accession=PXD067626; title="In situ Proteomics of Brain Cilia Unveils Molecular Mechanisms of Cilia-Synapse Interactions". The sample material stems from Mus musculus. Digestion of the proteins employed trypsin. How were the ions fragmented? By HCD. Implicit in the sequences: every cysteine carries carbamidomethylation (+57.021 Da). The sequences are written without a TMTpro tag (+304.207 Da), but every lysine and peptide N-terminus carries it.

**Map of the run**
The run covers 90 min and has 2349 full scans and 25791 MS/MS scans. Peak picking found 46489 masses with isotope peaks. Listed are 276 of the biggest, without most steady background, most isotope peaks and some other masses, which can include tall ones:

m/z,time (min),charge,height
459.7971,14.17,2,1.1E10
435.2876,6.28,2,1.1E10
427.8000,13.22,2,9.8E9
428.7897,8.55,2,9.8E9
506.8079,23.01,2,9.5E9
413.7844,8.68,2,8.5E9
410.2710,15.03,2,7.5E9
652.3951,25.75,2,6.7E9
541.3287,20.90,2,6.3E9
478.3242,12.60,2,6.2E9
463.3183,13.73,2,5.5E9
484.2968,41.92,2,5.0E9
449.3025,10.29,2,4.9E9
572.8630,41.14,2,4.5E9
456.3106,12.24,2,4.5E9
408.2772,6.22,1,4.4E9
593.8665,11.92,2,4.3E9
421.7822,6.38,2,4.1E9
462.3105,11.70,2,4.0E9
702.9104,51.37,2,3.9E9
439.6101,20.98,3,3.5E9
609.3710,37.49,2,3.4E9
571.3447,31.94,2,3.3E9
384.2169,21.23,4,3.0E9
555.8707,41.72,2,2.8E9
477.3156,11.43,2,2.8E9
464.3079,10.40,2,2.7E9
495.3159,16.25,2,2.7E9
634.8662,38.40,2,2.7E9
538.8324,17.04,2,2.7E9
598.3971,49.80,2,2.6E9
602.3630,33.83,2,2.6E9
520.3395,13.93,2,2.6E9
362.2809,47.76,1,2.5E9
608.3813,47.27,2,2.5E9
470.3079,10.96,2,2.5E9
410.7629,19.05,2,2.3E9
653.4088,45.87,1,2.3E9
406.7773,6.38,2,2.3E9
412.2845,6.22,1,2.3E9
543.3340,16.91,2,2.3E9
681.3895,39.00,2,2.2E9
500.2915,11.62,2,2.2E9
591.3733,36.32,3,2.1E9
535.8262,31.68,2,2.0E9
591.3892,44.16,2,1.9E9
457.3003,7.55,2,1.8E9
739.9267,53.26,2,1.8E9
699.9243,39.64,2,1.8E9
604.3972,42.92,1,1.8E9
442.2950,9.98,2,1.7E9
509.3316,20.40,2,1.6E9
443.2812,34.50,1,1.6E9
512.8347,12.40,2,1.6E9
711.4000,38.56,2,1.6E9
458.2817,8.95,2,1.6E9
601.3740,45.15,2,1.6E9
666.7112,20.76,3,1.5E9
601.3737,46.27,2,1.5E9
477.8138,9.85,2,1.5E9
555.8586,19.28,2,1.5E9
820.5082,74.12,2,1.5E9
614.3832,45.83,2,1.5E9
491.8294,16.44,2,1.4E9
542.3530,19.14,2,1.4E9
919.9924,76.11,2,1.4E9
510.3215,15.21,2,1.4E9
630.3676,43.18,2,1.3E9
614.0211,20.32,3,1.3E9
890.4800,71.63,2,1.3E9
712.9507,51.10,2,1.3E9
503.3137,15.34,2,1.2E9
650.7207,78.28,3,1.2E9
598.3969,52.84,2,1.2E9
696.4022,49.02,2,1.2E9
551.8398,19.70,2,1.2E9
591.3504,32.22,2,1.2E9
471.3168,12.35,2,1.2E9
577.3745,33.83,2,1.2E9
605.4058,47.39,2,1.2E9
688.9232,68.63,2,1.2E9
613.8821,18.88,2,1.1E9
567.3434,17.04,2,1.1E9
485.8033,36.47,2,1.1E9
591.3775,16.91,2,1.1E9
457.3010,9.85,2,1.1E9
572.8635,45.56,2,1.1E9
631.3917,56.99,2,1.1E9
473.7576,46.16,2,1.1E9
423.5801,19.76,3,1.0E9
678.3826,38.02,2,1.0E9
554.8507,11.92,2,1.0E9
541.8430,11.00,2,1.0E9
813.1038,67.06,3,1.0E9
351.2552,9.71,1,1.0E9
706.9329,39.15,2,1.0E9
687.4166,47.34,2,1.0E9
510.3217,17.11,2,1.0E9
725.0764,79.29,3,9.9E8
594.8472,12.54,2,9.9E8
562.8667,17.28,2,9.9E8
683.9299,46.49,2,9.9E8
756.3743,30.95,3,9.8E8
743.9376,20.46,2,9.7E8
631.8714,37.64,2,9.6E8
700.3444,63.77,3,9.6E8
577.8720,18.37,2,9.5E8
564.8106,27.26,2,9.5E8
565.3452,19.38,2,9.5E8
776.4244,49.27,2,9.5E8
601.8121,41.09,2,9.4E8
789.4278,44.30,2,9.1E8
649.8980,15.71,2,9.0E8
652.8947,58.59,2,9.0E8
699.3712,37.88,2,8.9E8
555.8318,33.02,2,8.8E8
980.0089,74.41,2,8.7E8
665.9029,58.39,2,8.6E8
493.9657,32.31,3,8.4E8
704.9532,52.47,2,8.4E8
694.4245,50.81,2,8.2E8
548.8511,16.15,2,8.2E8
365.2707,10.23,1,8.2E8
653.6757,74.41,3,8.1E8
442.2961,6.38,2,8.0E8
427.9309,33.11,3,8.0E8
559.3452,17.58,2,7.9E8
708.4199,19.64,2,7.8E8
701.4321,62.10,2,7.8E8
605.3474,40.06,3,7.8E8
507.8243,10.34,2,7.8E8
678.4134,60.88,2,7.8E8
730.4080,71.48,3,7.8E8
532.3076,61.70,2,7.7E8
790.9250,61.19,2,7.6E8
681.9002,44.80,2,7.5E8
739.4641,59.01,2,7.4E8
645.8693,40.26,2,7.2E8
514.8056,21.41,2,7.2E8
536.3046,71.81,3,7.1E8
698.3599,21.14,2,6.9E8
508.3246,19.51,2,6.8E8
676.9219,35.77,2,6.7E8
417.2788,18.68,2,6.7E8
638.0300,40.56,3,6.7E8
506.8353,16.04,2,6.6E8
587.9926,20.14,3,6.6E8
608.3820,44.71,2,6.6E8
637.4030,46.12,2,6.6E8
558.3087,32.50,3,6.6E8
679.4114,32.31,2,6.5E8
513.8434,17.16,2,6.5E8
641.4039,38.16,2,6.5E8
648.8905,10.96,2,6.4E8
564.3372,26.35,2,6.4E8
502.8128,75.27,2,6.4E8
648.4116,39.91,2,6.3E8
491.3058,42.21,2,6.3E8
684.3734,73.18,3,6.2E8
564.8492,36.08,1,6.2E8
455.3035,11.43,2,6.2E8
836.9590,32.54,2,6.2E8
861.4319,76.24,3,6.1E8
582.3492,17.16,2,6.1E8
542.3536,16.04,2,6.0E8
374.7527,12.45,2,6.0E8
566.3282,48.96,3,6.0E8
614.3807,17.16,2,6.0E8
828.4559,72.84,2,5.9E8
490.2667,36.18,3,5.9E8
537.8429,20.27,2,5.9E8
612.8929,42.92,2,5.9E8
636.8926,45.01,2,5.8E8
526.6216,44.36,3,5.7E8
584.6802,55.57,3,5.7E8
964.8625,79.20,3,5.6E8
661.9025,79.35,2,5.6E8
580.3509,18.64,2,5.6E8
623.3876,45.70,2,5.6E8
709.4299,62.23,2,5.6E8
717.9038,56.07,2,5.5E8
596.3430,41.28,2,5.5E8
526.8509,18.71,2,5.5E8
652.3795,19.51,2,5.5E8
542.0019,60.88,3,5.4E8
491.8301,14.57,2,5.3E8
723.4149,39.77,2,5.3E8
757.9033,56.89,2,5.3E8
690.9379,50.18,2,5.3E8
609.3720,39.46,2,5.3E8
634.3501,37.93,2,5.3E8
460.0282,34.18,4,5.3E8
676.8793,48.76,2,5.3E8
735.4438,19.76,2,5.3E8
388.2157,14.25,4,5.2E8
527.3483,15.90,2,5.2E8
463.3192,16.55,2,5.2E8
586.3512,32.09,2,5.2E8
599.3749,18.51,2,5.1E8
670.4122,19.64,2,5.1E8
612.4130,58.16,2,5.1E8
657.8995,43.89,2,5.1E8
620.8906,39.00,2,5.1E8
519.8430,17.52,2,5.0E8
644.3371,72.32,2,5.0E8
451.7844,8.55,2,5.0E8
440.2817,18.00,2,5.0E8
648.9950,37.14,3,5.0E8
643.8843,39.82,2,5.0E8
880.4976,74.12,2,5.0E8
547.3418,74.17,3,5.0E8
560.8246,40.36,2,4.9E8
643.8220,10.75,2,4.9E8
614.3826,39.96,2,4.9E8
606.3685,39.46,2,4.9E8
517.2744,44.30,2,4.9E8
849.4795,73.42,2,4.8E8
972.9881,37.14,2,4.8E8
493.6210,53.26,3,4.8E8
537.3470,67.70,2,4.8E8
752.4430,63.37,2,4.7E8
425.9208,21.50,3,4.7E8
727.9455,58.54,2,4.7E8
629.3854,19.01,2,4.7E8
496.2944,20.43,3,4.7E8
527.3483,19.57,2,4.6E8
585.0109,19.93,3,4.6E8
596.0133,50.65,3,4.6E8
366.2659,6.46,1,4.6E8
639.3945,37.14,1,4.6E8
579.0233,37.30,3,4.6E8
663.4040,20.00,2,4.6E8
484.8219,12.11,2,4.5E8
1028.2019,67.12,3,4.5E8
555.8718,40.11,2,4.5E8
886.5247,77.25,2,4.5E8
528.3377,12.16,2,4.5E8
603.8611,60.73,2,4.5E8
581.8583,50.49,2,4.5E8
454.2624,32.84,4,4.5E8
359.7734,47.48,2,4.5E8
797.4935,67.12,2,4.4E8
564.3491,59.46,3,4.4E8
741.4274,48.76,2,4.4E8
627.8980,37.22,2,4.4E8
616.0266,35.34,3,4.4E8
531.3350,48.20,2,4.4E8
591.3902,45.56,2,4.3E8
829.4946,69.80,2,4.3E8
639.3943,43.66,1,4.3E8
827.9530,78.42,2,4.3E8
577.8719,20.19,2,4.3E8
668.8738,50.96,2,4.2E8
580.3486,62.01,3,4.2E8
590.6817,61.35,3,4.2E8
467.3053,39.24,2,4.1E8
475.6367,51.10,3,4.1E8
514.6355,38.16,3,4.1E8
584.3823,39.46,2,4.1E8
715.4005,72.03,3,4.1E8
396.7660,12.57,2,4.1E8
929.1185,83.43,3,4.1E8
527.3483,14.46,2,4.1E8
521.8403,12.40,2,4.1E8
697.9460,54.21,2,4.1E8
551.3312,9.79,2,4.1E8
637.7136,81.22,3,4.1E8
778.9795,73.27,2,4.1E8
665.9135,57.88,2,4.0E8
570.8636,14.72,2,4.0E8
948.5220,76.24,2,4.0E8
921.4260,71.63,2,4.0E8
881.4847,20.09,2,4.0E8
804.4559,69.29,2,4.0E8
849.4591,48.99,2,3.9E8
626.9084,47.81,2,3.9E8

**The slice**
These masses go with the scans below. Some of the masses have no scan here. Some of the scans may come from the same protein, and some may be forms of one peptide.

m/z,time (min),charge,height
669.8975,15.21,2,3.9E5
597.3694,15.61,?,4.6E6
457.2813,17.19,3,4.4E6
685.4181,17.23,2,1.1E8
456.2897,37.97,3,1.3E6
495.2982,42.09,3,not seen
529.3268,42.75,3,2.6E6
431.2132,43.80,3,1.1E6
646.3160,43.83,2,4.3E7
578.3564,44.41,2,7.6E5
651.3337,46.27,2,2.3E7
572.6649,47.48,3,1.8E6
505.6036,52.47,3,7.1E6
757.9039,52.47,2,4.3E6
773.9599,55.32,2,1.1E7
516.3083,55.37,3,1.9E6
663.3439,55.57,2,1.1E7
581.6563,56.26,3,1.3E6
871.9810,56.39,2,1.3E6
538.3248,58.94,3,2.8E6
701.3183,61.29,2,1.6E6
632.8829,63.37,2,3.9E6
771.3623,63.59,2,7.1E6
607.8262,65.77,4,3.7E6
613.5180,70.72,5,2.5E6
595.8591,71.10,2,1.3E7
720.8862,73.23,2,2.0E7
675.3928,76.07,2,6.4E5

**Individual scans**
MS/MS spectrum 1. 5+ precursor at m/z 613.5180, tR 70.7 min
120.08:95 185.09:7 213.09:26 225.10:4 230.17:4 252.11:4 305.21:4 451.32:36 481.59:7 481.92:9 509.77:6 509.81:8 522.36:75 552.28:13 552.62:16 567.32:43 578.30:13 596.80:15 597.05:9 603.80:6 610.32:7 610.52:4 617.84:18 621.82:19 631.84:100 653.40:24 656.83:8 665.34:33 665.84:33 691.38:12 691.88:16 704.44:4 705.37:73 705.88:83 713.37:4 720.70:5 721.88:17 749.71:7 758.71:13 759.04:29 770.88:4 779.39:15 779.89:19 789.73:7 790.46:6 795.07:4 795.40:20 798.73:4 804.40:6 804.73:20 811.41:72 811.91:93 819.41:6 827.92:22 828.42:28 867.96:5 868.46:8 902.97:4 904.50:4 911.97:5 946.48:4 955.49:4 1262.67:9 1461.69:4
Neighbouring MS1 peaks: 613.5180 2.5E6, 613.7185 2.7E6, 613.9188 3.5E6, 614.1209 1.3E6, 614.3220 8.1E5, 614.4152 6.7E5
Annotation: 451.32 [y1 +K], 522.36 [y2 +A], 653.40 [y3 +M], 790.46 [y4 +H], 904.50 [y5 +N], 509.77 [y6++ +N], 578.30 [y7++ +H], 621.82 [y8++ +S], 665.34 [y9++ +S], 721.88 [y10++ +L], 481.59 [y10+++], 779.39 [y11++ +D], 827.92 [y12++ +P], 552.28 [y12+++], 509.81 [b6++], 567.32 [b7++ +D], 1262.67 [b8 +E], 631.84 [b8++], 705.37 [b9++ +F], 811.41 [b11++ +PD], 867.96 [b12++ +L], 720.70 [b16+++], 758.71 [b17+++ +N], 804.40 [b18+++ +H], 656.83 [y9-NH3++], 713.37 [y10-NH3++], 770.88 [y11-NH3++], 819.41 [y12-NH3++], 704.44 [b3-NH3], 185.09 [PD-CO internal], 213.09 [PD internal], 225.10 [SH internal], 252.11 [HN internal], 120.08 [immonium F], 305.21 [whole tag], 481.92 [y10+++ M+1], 552.62 [y12+++ M+1], 665.84 [y9++ M+1], 705.88 [b9++ M+1], 759.04 [b17+++ M+1], 779.89 [y11++ M+1], 811.91 [b11++ M+1], 828.42 [y12++ M+1], 868.46 [b12++ M+1]
Assignment: LRFPAEDEFPDLSSHNNHMAK
Posterior probability: 0.99

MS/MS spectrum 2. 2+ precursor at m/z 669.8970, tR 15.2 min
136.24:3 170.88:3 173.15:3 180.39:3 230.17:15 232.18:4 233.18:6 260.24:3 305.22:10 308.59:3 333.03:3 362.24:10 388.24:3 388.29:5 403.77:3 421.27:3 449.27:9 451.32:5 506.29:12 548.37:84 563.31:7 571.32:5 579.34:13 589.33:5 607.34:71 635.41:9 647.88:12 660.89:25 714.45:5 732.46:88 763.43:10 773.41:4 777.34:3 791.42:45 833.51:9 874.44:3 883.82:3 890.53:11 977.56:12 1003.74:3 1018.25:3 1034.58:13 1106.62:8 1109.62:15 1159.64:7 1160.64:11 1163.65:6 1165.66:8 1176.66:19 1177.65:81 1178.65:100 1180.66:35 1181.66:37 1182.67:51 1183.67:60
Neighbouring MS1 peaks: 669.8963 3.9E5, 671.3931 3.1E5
Annotation: 451.32 [y1 +K], 548.37 [y2 +P], 635.41 [y3 +S], 732.46 [y4 +P], 833.51 [y5 +T], 890.53 [y6 +G], 977.56 [y7 +S], 362.24 [b1 +G], 449.27 [b2 +S], 506.29 [b3 +G], 607.34 [b4 +T], 791.42 [b6 +PS], 714.45 [y4-H2O], 589.33 [b4-H2O], 773.41 [b6-H2O], 421.27 [a2], 579.34 [a4], 763.43 [a6], 660.89 [precursor-H2O++], 305.22 [whole tag]
Assignment: GSGTPSPK
Posterior probability: 0.99

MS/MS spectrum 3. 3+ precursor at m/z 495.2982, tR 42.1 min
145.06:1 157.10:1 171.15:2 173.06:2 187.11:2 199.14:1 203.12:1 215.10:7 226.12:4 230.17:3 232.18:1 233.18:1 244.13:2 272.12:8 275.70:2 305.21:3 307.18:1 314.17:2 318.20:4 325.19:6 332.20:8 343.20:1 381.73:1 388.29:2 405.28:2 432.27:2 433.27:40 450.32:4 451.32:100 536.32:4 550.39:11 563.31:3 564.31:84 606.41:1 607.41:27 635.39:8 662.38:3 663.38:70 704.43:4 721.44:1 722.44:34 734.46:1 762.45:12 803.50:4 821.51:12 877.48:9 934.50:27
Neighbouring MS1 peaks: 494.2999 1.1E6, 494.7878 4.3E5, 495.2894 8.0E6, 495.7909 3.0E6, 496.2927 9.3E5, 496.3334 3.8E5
Annotation: 451.32 [y1 +K], 550.39 [y2 +V], 275.70 [y2++], 607.41 [y3 +G], 722.44 [y4 +D], 821.51 [y5 +V], 433.27 [b1 +Q], 564.31 [b2 +M], 663.38 [b3 +V], 762.45 [b4 +V], 877.48 [b5 +D], 934.50 [b6 +G], 704.43 [y4-H2O], 803.50 [y5-H2O], 405.28 [a1], 536.32 [a2], 635.39 [a3], 734.46 [a4], 145.06 [DG-CO internal], 157.10 [GV internal], 171.15 [VV-CO internal], 173.06 [DG internal], 187.11 [VD-CO internal], 199.14 [VV internal], 215.10 [VD internal], 272.12 [VDG internal], 314.17 [VVD internal], 305.21 [whole tag]
Assignment: QMVVDGVK
Posterior probability: 0.99

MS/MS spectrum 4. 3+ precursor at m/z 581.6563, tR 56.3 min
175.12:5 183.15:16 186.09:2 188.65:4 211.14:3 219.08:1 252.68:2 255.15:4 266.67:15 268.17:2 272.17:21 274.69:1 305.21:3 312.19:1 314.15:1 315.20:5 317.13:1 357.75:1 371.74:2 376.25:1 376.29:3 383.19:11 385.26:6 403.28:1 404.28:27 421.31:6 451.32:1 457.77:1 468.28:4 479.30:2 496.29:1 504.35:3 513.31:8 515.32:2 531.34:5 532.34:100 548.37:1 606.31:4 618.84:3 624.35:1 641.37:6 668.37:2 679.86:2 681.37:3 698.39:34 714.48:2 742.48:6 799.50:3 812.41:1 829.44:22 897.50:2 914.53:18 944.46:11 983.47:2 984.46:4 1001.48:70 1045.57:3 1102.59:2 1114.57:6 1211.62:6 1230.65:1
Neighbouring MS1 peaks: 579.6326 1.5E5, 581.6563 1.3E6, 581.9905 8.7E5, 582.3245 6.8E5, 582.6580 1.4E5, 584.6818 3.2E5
Annotation: 175.12 [y1 +R], 272.17 [y2 +P], 385.26 [y3 +L], 513.31 [y4 +Q], 641.37 [y5 +Q], 698.39 [y6 +G], 829.44 [y7 +M], 944.46 [y8 +D], 1001.48 [y9 +G], 1114.57 [y10 +L], 1211.62 [y11 +P], 606.31 [y11++], 404.28 [b1 +V], 532.34 [b2 +Q], 742.48 [b4 +PL], 799.50 [b5 +G], 914.53 [b6 +D], 1045.57 [b7 +M], 1102.59 [b8 +G], 1230.65 [b9 +Q], 255.15 [y2-NH3], 496.29 [y4-NH3], 624.35 [y5-NH3], 681.37 [y6-NH3], 812.41 [y7-NH3], 983.47 [y9-H2O], 984.46 [y9-NH3], 515.32 [b2-NH3], 897.50 [b6-NH3], 376.29 [a1], 504.35 [a2], 714.48 [a4], 183.15 [PL-CO internal], 186.09 [GQ internal], 211.14 [PL internal], 268.17 [PLG internal], 314.15 [GQQ internal], 317.13 [MGQ internal], 383.19 [PLGD internal], 305.21 [whole tag]
Assignment: VQPLGDMGQQLPR
Posterior probability: 0.99

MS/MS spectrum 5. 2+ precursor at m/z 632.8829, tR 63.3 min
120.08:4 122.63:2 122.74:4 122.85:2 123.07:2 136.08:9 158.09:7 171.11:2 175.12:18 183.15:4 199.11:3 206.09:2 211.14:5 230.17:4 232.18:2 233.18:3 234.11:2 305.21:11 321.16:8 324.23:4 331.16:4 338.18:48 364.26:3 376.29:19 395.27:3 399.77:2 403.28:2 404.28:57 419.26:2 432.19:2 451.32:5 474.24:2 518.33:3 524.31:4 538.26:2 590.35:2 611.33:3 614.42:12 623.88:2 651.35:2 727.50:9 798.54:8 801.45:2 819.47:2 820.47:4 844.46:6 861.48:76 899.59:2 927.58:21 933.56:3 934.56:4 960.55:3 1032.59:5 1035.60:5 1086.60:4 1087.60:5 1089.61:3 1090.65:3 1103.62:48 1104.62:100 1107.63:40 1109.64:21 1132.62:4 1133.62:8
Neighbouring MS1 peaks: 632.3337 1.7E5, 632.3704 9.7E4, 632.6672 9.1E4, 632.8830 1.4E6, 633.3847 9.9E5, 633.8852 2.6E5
Annotation: 175.12 [y1 +R], 338.18 [y2 +Y], 538.26 [y4 +AE], 651.35 [y5 +L], 861.48 [y7 +PL], 404.28 [b1 +V], 614.42 [b3 +PL], 727.50 [b4 +L], 798.54 [b5 +A], 927.58 [b6 +E], 1090.65 [b7 +Y], 158.09 [y1-NH3], 321.16 [y2-NH3], 844.46 [y7-NH3], 376.29 [a1], 899.59 [a6], 623.88 [precursor-H2O++], 183.15 [PL-CO internal], 211.14 [PL internal], 324.23 [PLL internal], 395.27 [PLLA internal], 524.31 [PLLAE internal], 136.08 [immonium Y], 305.21 [whole tag]
Assignment: VPLLAEYR
Posterior probability: 0.99

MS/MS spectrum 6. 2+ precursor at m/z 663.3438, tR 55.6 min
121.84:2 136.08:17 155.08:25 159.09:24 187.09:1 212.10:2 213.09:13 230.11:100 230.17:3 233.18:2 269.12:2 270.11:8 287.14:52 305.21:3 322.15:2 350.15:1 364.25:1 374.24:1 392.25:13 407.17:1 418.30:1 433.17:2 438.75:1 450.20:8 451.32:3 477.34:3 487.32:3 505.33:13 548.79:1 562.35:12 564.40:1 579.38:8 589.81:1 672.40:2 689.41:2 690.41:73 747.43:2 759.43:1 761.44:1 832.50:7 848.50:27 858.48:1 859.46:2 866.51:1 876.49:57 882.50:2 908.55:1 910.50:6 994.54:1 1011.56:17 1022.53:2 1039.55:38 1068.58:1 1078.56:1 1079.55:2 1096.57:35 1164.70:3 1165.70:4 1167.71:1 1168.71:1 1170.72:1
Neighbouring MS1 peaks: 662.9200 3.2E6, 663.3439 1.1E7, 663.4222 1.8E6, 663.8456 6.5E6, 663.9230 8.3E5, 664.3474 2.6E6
Annotation: 230.11 [y2 +PN], 287.14 [y3 +G], 450.20 [y4 +Y], 392.25 [b1 +S], 505.33 [b2 +I], 562.35 [b3 +G], 690.41 [b4 +Q], 876.49 [b5 +W], 1039.55 [b6 +Y], 1096.57 [b7 +G], 212.10 [y2-H2O], 213.09 [y2-NH3], 269.12 [y3-H2O], 270.11 [y3-NH3], 433.17 [y4-NH3], 487.32 [b2-H2O], 672.40 [b4-H2O], 858.48 [b5-H2O], 859.46 [b5-NH3], 1022.53 [b6-NH3], 1078.56 [b7-H2O], 1079.55 [b7-NH3], 364.25 [a1], 477.34 [a2], 848.50 [a5], 1011.56 [a6], 1068.58 [a7], 155.08 [GP internal], 322.15 [WY-CO internal], 350.15 [WY internal], 407.17 [WYG internal], 136.08 [immonium Y], 159.09 [immonium W], 305.21 [whole tag]
Assignment: SIGQWYGPN
Posterior probability: 0.99

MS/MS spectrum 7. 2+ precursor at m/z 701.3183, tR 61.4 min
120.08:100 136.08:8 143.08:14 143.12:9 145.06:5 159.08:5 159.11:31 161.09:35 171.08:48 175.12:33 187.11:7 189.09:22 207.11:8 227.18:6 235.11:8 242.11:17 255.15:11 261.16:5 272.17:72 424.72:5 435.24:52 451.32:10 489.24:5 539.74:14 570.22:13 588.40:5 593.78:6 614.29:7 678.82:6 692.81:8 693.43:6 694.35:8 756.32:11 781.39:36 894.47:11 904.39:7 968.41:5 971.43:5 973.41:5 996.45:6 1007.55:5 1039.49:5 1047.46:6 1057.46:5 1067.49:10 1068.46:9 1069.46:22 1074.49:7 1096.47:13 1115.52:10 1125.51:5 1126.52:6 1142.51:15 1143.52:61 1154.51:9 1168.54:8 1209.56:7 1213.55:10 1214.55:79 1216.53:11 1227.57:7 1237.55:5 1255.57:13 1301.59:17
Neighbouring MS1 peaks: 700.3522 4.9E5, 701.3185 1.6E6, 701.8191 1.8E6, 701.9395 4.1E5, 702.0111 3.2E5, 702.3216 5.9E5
Annotation: no ion series assigned
Assignment: no peptide assigned

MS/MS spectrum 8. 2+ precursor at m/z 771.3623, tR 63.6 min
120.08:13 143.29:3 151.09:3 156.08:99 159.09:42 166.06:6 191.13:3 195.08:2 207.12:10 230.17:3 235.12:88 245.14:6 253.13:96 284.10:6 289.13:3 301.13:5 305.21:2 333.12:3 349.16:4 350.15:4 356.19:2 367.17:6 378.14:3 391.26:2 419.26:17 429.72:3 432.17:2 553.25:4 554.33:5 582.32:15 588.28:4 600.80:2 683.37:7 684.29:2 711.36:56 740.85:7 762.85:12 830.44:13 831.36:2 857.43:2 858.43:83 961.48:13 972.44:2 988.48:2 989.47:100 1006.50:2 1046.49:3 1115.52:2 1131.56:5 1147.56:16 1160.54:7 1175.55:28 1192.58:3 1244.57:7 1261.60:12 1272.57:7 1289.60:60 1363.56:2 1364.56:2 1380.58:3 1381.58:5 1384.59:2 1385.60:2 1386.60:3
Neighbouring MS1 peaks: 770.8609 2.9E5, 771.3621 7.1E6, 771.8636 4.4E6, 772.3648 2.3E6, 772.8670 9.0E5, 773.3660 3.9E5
Annotation: 156.08 [y1 +H], 253.13 [y2 +P], 367.17 [y3 +N], 553.25 [y4 +W], 684.29 [y5 +M], 831.36 [y6 +F], 419.26 [b1 +N], 582.32 [b2 +Y], 711.36 [b3 +E], 858.43 [b4 +F], 989.47 [b5 +M], 1175.55 [b6 +W], 1289.60 [b7 +N], 235.12 [y2-H2O], 349.16 [y3-H2O], 350.15 [y3-NH3], 972.44 [b5-NH3], 1272.57 [b7-NH3], 391.26 [a1], 554.33 [a2], 683.37 [a3], 830.44 [a4], 961.48 [a5], 1147.56 [a6], 1261.60 [a7], 762.85 [precursor-NH3++], 301.13 [WN internal], 432.17 [MWN internal], 120.08 [immonium F], 159.09 [immonium W], 305.21 [whole tag]
Assignment: NYEFMWNPH
Posterior probability: 0.99

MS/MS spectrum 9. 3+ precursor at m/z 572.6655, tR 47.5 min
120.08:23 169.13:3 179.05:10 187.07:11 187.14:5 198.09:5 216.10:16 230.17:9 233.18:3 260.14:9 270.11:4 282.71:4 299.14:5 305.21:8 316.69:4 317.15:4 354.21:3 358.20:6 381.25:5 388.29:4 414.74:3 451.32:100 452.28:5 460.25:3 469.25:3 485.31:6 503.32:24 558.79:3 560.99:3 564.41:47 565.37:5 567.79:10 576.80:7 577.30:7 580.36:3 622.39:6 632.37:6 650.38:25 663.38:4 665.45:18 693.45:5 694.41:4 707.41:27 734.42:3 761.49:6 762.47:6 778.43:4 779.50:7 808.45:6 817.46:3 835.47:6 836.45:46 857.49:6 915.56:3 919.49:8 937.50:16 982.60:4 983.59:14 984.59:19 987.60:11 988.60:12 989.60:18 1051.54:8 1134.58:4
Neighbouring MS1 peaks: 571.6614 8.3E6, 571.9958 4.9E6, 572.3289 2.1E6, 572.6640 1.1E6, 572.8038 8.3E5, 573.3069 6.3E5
Annotation: 451.32 [y1 +K], 564.41 [y2 +L], 282.71 [y2++], 665.45 [y3 +T], 779.50 [y4 +N], 503.32 [b2 +PT], 650.38 [b3 +F], 707.41 [b4 +G], 836.45 [b5 +E], 937.50 [b6 +T], 1051.54 [b7 +N], 761.49 [y4-H2O], 762.47 [y4-NH3], 381.25 [y4-H2O++], 485.31 [b2-H2O], 632.37 [b3-H2O], 919.49 [b6-H2O], 1134.58 [b8-H2O], 622.39 [a3], 808.45 [a5], 187.07 [GE internal], 198.09 [TN-H2O internal], 216.10 [TN internal], 299.14 [TNT-H2O internal], 317.15 [TNT internal], 120.08 [immonium F], 305.21 [whole tag]
Assignment: PTFGETNTLK
Posterior probability: 0.99

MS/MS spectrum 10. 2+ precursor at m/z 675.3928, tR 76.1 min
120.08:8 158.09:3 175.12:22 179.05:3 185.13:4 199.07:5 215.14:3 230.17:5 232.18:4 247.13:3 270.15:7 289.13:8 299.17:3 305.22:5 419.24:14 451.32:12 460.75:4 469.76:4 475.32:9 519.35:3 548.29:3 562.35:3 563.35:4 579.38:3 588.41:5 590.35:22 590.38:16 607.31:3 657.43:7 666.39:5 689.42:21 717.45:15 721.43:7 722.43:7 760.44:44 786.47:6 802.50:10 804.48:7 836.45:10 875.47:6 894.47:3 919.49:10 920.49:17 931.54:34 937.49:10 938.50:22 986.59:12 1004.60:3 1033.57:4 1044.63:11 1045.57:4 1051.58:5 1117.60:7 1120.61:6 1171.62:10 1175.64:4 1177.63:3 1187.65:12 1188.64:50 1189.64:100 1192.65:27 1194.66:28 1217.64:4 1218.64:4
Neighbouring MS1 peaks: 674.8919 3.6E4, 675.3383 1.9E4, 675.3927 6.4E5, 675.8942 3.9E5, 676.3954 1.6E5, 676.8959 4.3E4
Annotation: 175.12 [y1 +R], 419.24 [y3 +IM], 548.29 [y4 +E], 760.44 [y6 +VL], 875.47 [y7 +D], 475.32 [b2 +GL], 590.35 [b3 +D], 689.42 [b4 +V], 802.50 [b5 +L], 931.54 [b6 +E], 1044.63 [b7 +I], 158.09 [y1-NH3], 289.13 [y2-NH3], 562.35 [a3], 666.39 [precursor-H2O++], 305.22 [whole tag]
Assignment: GLDVLEIMR
Posterior probability: 0.99

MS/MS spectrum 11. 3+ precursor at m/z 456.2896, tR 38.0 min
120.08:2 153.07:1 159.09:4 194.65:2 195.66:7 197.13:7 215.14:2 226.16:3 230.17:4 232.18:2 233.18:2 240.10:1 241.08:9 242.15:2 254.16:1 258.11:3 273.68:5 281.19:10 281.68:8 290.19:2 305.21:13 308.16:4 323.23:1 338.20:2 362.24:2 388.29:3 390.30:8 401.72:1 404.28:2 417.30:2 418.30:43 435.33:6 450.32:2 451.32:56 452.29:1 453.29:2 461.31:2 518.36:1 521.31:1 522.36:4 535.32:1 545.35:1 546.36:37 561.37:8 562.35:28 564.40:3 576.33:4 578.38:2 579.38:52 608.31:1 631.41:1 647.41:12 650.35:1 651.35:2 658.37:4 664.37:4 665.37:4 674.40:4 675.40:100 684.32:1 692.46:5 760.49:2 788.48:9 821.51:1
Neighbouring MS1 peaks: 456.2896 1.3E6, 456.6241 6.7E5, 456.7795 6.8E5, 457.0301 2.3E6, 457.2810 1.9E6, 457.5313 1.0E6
Annotation: 451.32 [y1 +K], 226.16 [y1++], 579.38 [y2 +Q], 290.19 [y2++], 692.46 [y3 +L], 821.51 [y4 +E], 404.28 [b1 +V], 546.36 [b3 +AA], 675.40 [b4 +E], 788.48 [b5 +L], 561.37 [y2-H2O], 562.35 [y2-NH3], 281.68 [y2-NH3++], 518.36 [a3], 647.41 [a4], 760.49 [a5], 242.15 [LQ internal], 305.21 [whole tag]
Assignment: VAAELQK
Posterior probability: 0.95

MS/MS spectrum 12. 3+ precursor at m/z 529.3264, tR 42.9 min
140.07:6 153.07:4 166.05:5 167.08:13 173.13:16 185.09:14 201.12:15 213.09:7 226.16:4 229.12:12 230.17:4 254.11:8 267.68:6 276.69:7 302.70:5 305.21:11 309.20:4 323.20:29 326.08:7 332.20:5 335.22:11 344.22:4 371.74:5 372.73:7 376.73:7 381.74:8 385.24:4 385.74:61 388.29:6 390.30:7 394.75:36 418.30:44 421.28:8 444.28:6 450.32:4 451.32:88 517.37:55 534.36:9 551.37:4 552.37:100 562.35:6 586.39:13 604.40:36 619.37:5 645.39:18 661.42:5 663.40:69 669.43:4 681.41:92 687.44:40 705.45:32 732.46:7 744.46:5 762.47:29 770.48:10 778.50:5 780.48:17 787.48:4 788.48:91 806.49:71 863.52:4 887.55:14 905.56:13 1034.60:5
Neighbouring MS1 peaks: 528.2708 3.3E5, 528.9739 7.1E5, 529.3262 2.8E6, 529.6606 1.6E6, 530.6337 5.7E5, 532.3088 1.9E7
Annotation: 451.32 [y1 +K], 226.16 [y1++], 552.37 [y2 +T], 276.69 [y2++], 681.41 [y3 +E], 780.48 [y4 +V], 418.30 [b1 +I], 517.37 [b2 +V], 604.40 [b3 +S], 705.45 [b4 +T], 806.49 [b5 +T], 905.56 [b6 +V], 1034.60 [b7 +E], 534.36 [y2-H2O], 267.68 [y2-H2O++], 663.40 [y3-H2O], 332.20 [y3-H2O++], 762.47 [y4-H2O], 381.74 [y4-H2O++], 863.52 [y5-H2O], 586.39 [b3-H2O], 687.44 [b4-H2O], 788.48 [b5-H2O], 887.55 [b6-H2O], 390.30 [a1], 778.50 [a5], 173.13 [TV-CO internal], 201.12 [TV internal], 229.12 [VE internal], 305.21 [whole tag]
Assignment: IVSTTVETK
Posterior probability: 0.99

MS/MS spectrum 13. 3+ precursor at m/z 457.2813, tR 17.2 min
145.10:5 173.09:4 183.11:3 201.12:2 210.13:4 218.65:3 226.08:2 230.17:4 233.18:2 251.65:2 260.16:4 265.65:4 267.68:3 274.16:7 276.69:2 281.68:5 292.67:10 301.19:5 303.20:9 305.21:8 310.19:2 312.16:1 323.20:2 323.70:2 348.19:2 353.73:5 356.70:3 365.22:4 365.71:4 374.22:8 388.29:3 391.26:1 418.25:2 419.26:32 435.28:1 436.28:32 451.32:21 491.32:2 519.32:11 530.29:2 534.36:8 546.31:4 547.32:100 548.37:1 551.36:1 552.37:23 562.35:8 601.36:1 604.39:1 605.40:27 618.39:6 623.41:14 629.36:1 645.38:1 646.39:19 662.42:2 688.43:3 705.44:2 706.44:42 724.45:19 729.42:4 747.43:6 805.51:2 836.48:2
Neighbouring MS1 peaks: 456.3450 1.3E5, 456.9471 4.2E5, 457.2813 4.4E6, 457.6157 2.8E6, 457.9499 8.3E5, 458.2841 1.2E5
Annotation: 451.32 [y1 +K], 552.37 [y2 +T], 276.69 [y2++], 623.41 [y3 +A], 724.45 [y4 +T], 419.26 [b1 +N], 547.32 [b2 +Q], 646.39 [b3 +V], 747.43 [b4 +T], 534.36 [y2-H2O], 267.68 [y2-H2O++], 605.40 [y3-H2O], 303.20 [y3-H2O++], 706.44 [y4-H2O], 353.73 [y4-H2O++], 805.51 [y5-H2O], 530.29 [b2-NH3], 629.36 [b3-NH3], 729.42 [b4-H2O], 391.26 [a1], 519.32 [a2], 618.39 [a3], 145.10 [TA-CO internal], 173.09 [TA internal], 183.11 [VT-H2O internal], 201.12 [VT internal], 305.21 [whole tag]
Assignment: NQVTATK
Posterior probability: 0.99

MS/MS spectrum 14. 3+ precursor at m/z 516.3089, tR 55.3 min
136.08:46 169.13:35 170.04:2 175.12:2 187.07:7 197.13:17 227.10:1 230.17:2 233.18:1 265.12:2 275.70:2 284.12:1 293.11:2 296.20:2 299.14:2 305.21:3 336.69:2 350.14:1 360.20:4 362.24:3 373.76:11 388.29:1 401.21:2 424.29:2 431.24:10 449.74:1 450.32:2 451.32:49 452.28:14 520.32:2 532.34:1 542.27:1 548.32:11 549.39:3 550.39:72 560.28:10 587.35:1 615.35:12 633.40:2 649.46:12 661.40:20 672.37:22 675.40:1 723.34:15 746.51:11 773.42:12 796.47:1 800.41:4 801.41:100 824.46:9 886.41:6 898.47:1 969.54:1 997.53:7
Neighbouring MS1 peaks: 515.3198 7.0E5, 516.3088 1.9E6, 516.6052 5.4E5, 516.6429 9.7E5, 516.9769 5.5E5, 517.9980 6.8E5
Annotation: 451.32 [y1 +K], 550.39 [y2 +V], 275.70 [y2++], 649.46 [y3 +V], 746.51 [y4 +P], 373.76 [y4++], 452.28 [b1 +F], 615.35 [b2 +Y], 672.37 [b3 +G], 801.41 [b4 +E], 898.47 [b5 +P], 997.53 [b6 +V], 424.29 [a1], 587.35 [a2], 773.42 [a4], 969.54 [a6], 169.13 [PV-CO internal], 187.07 [GE internal], 197.13 [PV internal], 227.10 [EP internal], 284.12 [GEP internal], 296.20 [PVV internal], 350.14 [YGE internal], 136.08 [immonium Y], 305.21 [whole tag]
Assignment: FYGEPVVK
Posterior probability: 0.99

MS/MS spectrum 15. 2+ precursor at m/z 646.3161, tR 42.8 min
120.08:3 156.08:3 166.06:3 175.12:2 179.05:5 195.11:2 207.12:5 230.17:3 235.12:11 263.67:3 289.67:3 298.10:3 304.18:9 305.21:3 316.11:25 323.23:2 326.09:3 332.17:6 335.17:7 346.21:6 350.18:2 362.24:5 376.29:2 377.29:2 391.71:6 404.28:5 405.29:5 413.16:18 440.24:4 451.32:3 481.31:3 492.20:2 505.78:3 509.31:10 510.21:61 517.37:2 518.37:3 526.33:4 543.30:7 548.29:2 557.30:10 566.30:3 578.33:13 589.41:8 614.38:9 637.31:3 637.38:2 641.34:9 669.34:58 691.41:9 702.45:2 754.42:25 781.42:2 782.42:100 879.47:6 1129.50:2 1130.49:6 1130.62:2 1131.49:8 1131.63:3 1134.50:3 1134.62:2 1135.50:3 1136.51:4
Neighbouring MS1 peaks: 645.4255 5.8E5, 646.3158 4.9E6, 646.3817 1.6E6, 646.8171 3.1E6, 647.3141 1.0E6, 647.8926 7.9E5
Annotation: 179.05 [y1 +C], 316.11 [y2 +H], 413.16 [y3 +P], 510.21 [y4 +P], 362.24 [b1 +G], 509.31 [b2 +F], 669.34 [b3 +C], 782.42 [b4 +L], 879.47 [b5 +P], 557.30 [b7++ +PH], 298.10 [y2-H2O], 492.20 [y4-H2O], 548.29 [b7-H2O++], 481.31 [a2], 641.34 [a3], 754.42 [a4], 637.31 [precursor-H2O++], 195.11 [PP internal], 207.12 [PH-CO internal], 235.12 [PH internal], 332.17 [PPH internal], 120.08 [immonium F], 305.21 [whole tag]
Assignment: GFCLPPHC
Posterior probability: 0.99

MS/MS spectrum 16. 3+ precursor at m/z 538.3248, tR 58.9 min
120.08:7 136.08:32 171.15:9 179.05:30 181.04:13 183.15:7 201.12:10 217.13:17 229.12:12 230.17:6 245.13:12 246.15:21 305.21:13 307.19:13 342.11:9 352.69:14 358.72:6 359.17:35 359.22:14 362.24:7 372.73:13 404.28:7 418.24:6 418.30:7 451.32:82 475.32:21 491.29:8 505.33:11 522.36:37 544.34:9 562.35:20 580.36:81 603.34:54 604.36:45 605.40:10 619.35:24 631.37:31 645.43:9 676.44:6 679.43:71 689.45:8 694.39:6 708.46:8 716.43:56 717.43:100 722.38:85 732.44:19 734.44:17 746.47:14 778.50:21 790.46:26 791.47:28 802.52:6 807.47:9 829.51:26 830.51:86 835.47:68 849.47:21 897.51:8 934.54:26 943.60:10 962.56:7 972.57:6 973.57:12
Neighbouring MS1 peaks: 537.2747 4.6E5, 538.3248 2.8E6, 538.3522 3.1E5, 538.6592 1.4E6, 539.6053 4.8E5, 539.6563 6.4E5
Annotation: 451.32 [y1 +K], 580.36 [y2 +E], 679.43 [y3 +V], 778.50 [y4 +V], 362.24 [b1 +G], 475.32 [b2 +I], 562.35 [b3 +S], 722.38 [b4 +C], 835.47 [b5 +I], 934.54 [b6 +V], 544.34 [b3-H2O], 694.39 [a4], 807.47 [a5], 305.21 [whole tag]
Assignment: GISCIVVEK
Posterior probability: 0.99

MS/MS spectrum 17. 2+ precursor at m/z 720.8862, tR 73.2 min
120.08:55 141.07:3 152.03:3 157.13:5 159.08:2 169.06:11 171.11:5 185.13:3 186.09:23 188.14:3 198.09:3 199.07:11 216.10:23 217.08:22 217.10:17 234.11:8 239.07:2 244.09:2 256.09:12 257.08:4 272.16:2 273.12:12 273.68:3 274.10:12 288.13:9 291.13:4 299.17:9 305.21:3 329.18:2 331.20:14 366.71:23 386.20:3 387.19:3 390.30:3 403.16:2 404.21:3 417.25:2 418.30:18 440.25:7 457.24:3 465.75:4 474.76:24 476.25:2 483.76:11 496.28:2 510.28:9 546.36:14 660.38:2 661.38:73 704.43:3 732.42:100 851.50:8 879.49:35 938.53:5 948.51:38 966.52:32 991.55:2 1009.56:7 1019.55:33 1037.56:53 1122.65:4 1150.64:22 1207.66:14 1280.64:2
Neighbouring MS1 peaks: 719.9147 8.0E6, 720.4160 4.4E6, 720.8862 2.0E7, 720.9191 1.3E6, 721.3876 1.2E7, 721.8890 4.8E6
Annotation: 234.11 [y2 +QS], 291.13 [y3 +G], 404.21 [y4 +L], 418.30 [b1 +L], 546.36 [b2 +Q], 661.38 [b3 +D], 732.42 [b4 +A], 879.49 [b5 +F], 966.52 [b6 +S], 1037.56 [b7 +A], 1150.64 [b8 +L], 1207.66 [b9 +G], 216.10 [y2-H2O], 217.08 [y2-NH3], 273.12 [y3-H2O], 274.10 [y3-NH3], 386.20 [y4-H2O], 387.19 [y4-NH3], 457.24 [y5-H2O], 948.51 [b6-H2O], 1019.55 [b7-H2O], 390.30 [a1], 704.43 [a4], 851.50 [a5], 938.53 [a6], 1009.56 [a7], 1122.65 [a8], 141.07 [SA-H2O internal], 157.13 [AL-CO internal], 159.08 [SA internal], 171.11 [LG internal], 185.13 [AL internal], 186.09 [GQ internal], 244.09 [QD internal], 272.16 [SAL internal], 299.17 [LGQ internal], 329.18 [SALG internal], 120.08 [immonium F], 305.21 [whole tag]
Assignment: LQDAFSALGQS
Posterior probability: 0.99

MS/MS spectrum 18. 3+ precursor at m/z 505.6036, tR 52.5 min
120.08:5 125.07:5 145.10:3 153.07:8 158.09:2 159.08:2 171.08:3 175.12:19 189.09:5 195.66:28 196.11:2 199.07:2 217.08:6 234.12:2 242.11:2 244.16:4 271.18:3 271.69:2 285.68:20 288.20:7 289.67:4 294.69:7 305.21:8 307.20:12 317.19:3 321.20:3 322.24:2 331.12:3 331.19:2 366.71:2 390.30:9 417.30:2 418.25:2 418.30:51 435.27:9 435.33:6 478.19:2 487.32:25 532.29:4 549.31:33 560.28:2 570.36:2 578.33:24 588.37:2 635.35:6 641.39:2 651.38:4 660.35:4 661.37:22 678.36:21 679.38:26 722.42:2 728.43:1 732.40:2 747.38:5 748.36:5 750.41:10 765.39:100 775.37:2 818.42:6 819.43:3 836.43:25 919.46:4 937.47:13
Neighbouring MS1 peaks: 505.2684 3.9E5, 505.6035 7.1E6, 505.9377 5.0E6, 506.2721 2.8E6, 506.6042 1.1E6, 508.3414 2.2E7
Annotation: 175.12 [y1 +R], 288.20 [y2 +L], 435.27 [y3 +F], 549.31 [y4 +N], 678.36 [y5 +E], 765.39 [y6 +S], 836.43 [y7 +A], 937.47 [y8 +T], 418.30 [b1 +I], 578.33 [b2 +C], 679.38 [b3 +T], 750.41 [b4 +A], 158.09 [y1-NH3], 271.18 [y2-NH3], 418.25 [y3-NH3], 532.29 [y4-NH3], 660.35 [y5-H2O], 747.38 [y6-H2O], 748.36 [y6-NH3], 818.42 [y7-H2O], 919.46 [y8-H2O], 661.37 [b3-H2O], 732.40 [b4-H2O], 819.43 [b5-H2O], 390.30 [a1], 651.38 [a3], 722.42 [a4], 159.08 [AS internal], 189.09 [SE-CO internal], 199.07 [SE-H2O internal], 217.08 [SE internal], 331.12 [SEN internal], 478.19 [SENF internal], 120.08 [immonium F], 305.21 [whole tag]
Assignment: ICTASENFLR
Posterior probability: 0.99

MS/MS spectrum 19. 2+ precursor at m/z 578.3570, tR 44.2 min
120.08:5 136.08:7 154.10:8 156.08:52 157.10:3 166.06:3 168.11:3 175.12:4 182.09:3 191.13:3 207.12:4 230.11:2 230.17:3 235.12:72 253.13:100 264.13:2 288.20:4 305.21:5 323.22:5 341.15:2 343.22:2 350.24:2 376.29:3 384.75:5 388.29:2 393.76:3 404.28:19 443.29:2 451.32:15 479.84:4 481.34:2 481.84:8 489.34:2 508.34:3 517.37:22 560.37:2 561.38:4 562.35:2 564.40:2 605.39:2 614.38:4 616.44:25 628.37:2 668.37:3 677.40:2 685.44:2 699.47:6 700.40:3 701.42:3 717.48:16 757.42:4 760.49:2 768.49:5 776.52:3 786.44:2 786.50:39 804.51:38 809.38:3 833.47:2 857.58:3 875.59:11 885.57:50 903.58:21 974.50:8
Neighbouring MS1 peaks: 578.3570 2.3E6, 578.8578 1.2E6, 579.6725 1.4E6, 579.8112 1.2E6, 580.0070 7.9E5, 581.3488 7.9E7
Annotation: 156.08 [y1 +H], 253.13 [y2 +P], 404.28 [b1 +V], 517.37 [b2 +L], 616.44 [b3 +V], 717.48 [b4 +T], 804.51 [b5 +S], 903.58 [b6 +V], 235.12 [y2-H2O], 699.47 [b4-H2O], 786.50 [b5-H2O], 885.57 [b6-H2O], 376.29 [a1], 776.52 [a5], 875.59 [a6], 305.21 [whole tag]
Assignment: VLVTSVPH
Posterior probability: 0.99

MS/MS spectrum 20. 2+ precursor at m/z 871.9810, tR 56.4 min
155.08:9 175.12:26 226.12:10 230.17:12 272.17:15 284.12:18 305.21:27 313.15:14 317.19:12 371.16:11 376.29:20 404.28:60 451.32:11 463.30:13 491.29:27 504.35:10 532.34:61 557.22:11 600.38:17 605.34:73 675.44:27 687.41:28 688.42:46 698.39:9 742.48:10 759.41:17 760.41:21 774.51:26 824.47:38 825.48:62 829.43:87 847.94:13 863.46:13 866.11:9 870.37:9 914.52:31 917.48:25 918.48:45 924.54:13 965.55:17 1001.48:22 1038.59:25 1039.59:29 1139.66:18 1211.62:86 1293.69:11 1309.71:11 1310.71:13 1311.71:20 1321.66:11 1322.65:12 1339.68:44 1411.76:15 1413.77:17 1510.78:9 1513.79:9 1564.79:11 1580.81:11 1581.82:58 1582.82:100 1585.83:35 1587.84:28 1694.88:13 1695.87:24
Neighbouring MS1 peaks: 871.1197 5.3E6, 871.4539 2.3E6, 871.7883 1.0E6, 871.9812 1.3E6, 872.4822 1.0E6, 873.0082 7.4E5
Same neutral mass as scan 4, in a different charge state and at about the same time. The peaks in common include that scan's b4, b6, y1, y2, y6, y7, y9 and y11.
Annotation: 175.12 [y1 +R], 272.17 [y2 +P], 698.39 [y6], 829.43 [y7 +M], 1001.48 [y9 +GD], 1211.62 [y11 +PL], 1339.68 [y12 +Q], 404.28 [b1 +V], 532.34 [b2 +Q], 742.48 [b4 +PL], 914.52 [b6 +GD], 1321.66 [y12-H2O], 1322.65 [y12-NH3], 376.29 [a1], 504.35 [a2], 863.46 [precursor-NH3++], 305.21 [whole tag]
Assignment: VQPLGDMGQQLPR
Posterior probability: 0.99
Probably mixed in: WNPGASPADTGDVNVHSGIIAAR, charge 3, m/z 870.45; its peaks: 317.19 [y3], 600.38 [y6], 605.34 [b2], 687.41 [y7], 759.41 [b4], 824.47 [y8], 917.48 [b6]

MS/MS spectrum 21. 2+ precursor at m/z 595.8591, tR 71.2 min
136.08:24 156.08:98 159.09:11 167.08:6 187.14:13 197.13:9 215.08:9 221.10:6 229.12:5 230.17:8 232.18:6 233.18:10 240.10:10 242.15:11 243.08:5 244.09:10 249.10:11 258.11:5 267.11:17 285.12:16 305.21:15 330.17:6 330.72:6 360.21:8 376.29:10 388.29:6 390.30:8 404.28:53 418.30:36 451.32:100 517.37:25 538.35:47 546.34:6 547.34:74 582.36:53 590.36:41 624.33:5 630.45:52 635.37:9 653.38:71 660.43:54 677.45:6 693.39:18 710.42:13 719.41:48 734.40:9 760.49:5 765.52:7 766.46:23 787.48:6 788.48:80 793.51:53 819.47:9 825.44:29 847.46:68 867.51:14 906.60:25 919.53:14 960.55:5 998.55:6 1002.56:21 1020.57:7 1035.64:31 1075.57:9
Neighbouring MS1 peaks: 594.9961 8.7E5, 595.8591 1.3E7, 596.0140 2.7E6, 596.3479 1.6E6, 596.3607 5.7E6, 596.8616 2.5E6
Annotation: 156.08 [y1 +H], 285.12 [y2 +E], 418.30 [b1 +L], 517.37 [b2 +V], 630.45 [b3 +L], 793.51 [b4 +Y], 906.60 [b5 +L], 1035.64 [b6 +E], 267.11 [y2-H2O], 390.30 [a1], 765.52 [a4], 136.08 [immonium Y], 305.21 [whole tag]
Assignment: LVLYLEH
Posterior probability: 0.99

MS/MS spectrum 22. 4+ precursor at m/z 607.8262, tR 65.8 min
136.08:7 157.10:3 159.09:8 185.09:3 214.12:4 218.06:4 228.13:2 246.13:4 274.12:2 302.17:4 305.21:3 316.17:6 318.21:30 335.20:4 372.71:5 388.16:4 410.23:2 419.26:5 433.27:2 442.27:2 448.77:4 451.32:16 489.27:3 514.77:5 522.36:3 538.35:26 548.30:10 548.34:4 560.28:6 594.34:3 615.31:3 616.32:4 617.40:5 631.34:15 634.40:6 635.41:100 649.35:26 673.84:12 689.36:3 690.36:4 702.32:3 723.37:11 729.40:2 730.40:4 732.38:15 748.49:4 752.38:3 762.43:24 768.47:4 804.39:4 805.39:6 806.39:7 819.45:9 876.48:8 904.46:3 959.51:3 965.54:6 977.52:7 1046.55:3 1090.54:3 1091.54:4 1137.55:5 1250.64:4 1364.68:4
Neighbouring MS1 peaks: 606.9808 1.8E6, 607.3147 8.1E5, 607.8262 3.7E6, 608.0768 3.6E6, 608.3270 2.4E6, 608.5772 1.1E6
Annotation: 451.32 [y1 +K], 538.35 [y2 +S], 635.41 [y3 +P], 318.21 [y3++], 748.49 [y4 +I], 965.54 [y6 +GC], 419.26 [b1 +N], 548.30 [b2 +E], 649.35 [b3 +T], 762.43 [b4 +L], 819.45 [b5 +G], 876.48 [b6 +G], 977.52 [b7 +T], 1137.55 [b8 +C], 1250.64 [b9 +L], 1364.68 [b10 +N], 617.40 [y3-H2O], 631.34 [b3-H2O], 959.51 [b7-H2O], 157.10 [VG internal], 185.09 [PS internal], 214.12 [NV internal], 218.06 [GC internal], 228.13 [LN internal], 246.13 [CL-CO internal], 274.12 [CL internal], 388.16 [CLN internal], 305.21 [whole tag]
Assignment: NETLGGTCLNVGCIPSK
Posterior probability: 0.99

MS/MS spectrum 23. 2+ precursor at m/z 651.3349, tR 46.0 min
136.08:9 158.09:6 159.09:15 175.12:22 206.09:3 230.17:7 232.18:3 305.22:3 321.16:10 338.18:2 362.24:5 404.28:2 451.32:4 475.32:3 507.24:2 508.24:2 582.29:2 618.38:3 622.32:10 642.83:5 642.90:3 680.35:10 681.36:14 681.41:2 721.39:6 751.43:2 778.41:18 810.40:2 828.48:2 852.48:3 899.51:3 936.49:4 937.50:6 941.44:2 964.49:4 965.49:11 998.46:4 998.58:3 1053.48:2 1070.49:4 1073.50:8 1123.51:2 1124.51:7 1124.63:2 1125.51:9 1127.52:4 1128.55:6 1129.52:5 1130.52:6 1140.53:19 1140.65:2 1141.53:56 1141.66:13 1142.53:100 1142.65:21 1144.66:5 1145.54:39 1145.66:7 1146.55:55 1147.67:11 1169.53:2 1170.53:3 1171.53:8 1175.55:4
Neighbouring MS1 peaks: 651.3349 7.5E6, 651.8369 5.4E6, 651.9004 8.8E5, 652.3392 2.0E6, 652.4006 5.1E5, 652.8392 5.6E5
Annotation: 175.12 [y1 +R], 338.18 [y2 +Y], 680.35 [y5 +VGW], 362.24 [b1 +G], 622.32 [b3 +ME], 721.39 [b4 +V], 778.41 [b5 +G], 964.49 [b6 +W], 158.09 [y1-NH3], 321.16 [y2-NH3], 507.24 [y3-NH3], 936.49 [a6], 136.08 [immonium Y], 159.09 [immonium W], 305.22 [whole tag]
Assignment: GMEVGWYR
Posterior probability: 0.99

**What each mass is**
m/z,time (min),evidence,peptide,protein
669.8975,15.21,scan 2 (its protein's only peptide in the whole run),GSGTPSPK,Fsd1l (rests on one peptide)
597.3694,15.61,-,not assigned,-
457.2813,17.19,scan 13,NQVTATK,Dld
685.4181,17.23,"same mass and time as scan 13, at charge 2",NQVTATK,Dld
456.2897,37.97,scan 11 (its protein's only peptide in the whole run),VAAELQK,Trub2 (rests on one peptide)
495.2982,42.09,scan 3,QMVVDGVK,Ckb
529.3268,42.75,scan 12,IVSTTVETK,Gdi2
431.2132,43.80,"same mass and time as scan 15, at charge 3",GFCLPPHC,Ckb
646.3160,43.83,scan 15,GFCLPPHC,Ckb
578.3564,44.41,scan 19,VLVTSVPH,Rgs9
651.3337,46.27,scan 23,GMEVGWYR,Mog
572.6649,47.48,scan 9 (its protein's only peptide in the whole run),PTFGETNTLK,Itih5 (rests on one peptide)
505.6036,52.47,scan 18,ICTASENFLR,Gpm6a
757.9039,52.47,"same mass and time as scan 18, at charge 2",ICTASENFLR,Gpm6a
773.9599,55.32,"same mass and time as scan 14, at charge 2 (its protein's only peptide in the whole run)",FYGEPVVK,Sccpdh (rests on one peptide)
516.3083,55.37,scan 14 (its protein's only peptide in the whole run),FYGEPVVK,Sccpdh (rests on one peptide)
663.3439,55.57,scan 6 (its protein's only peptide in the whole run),SIGQWYGPN,Atg4b (rests on one peptide)
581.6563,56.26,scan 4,VQPLGDMGQQLPR,Rgs9
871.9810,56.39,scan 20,VQPLGDMGQQLPR,Rgs9
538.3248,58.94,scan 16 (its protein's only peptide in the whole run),GISCIVVEK,Acad8 (rests on one peptide)
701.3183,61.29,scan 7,not assigned,-
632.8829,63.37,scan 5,VPLLAEYR,Ccdc22
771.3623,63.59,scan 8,NYEFMWNPH,Ckb
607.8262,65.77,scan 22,NETLGGTCLNVGCIPSK,Dld
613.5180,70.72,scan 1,LRFPAEDEFPDLSSHNNHMAK,Ckb
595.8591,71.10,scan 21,LVLYLEH,Psap
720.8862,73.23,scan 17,LQDAFSALGQS,Dnm3
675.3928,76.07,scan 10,GLDVLEIMR,Washc4

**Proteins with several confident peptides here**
- Scans 1, 3, 8 and 15: 4 peptides of Creatine kinase B-type (Ckb, Q04447). These scans cover residues 12-32, 139-146, 268-276 and 351-358 of its 381 residues.
- Scans 4, 19 and 20: 2 peptides of Regulator of G-protein signaling 9 (Rgs9, O54828). These scans cover residues 41-48 and 606-618 of its 675 residues.
- Scans 13 and 22: 2 peptides of Dihydrolipoyl dehydrogenase, mitochondrial (Dld, O08749). These scans cover residues 73-89 and 160-166 of its 509 residues.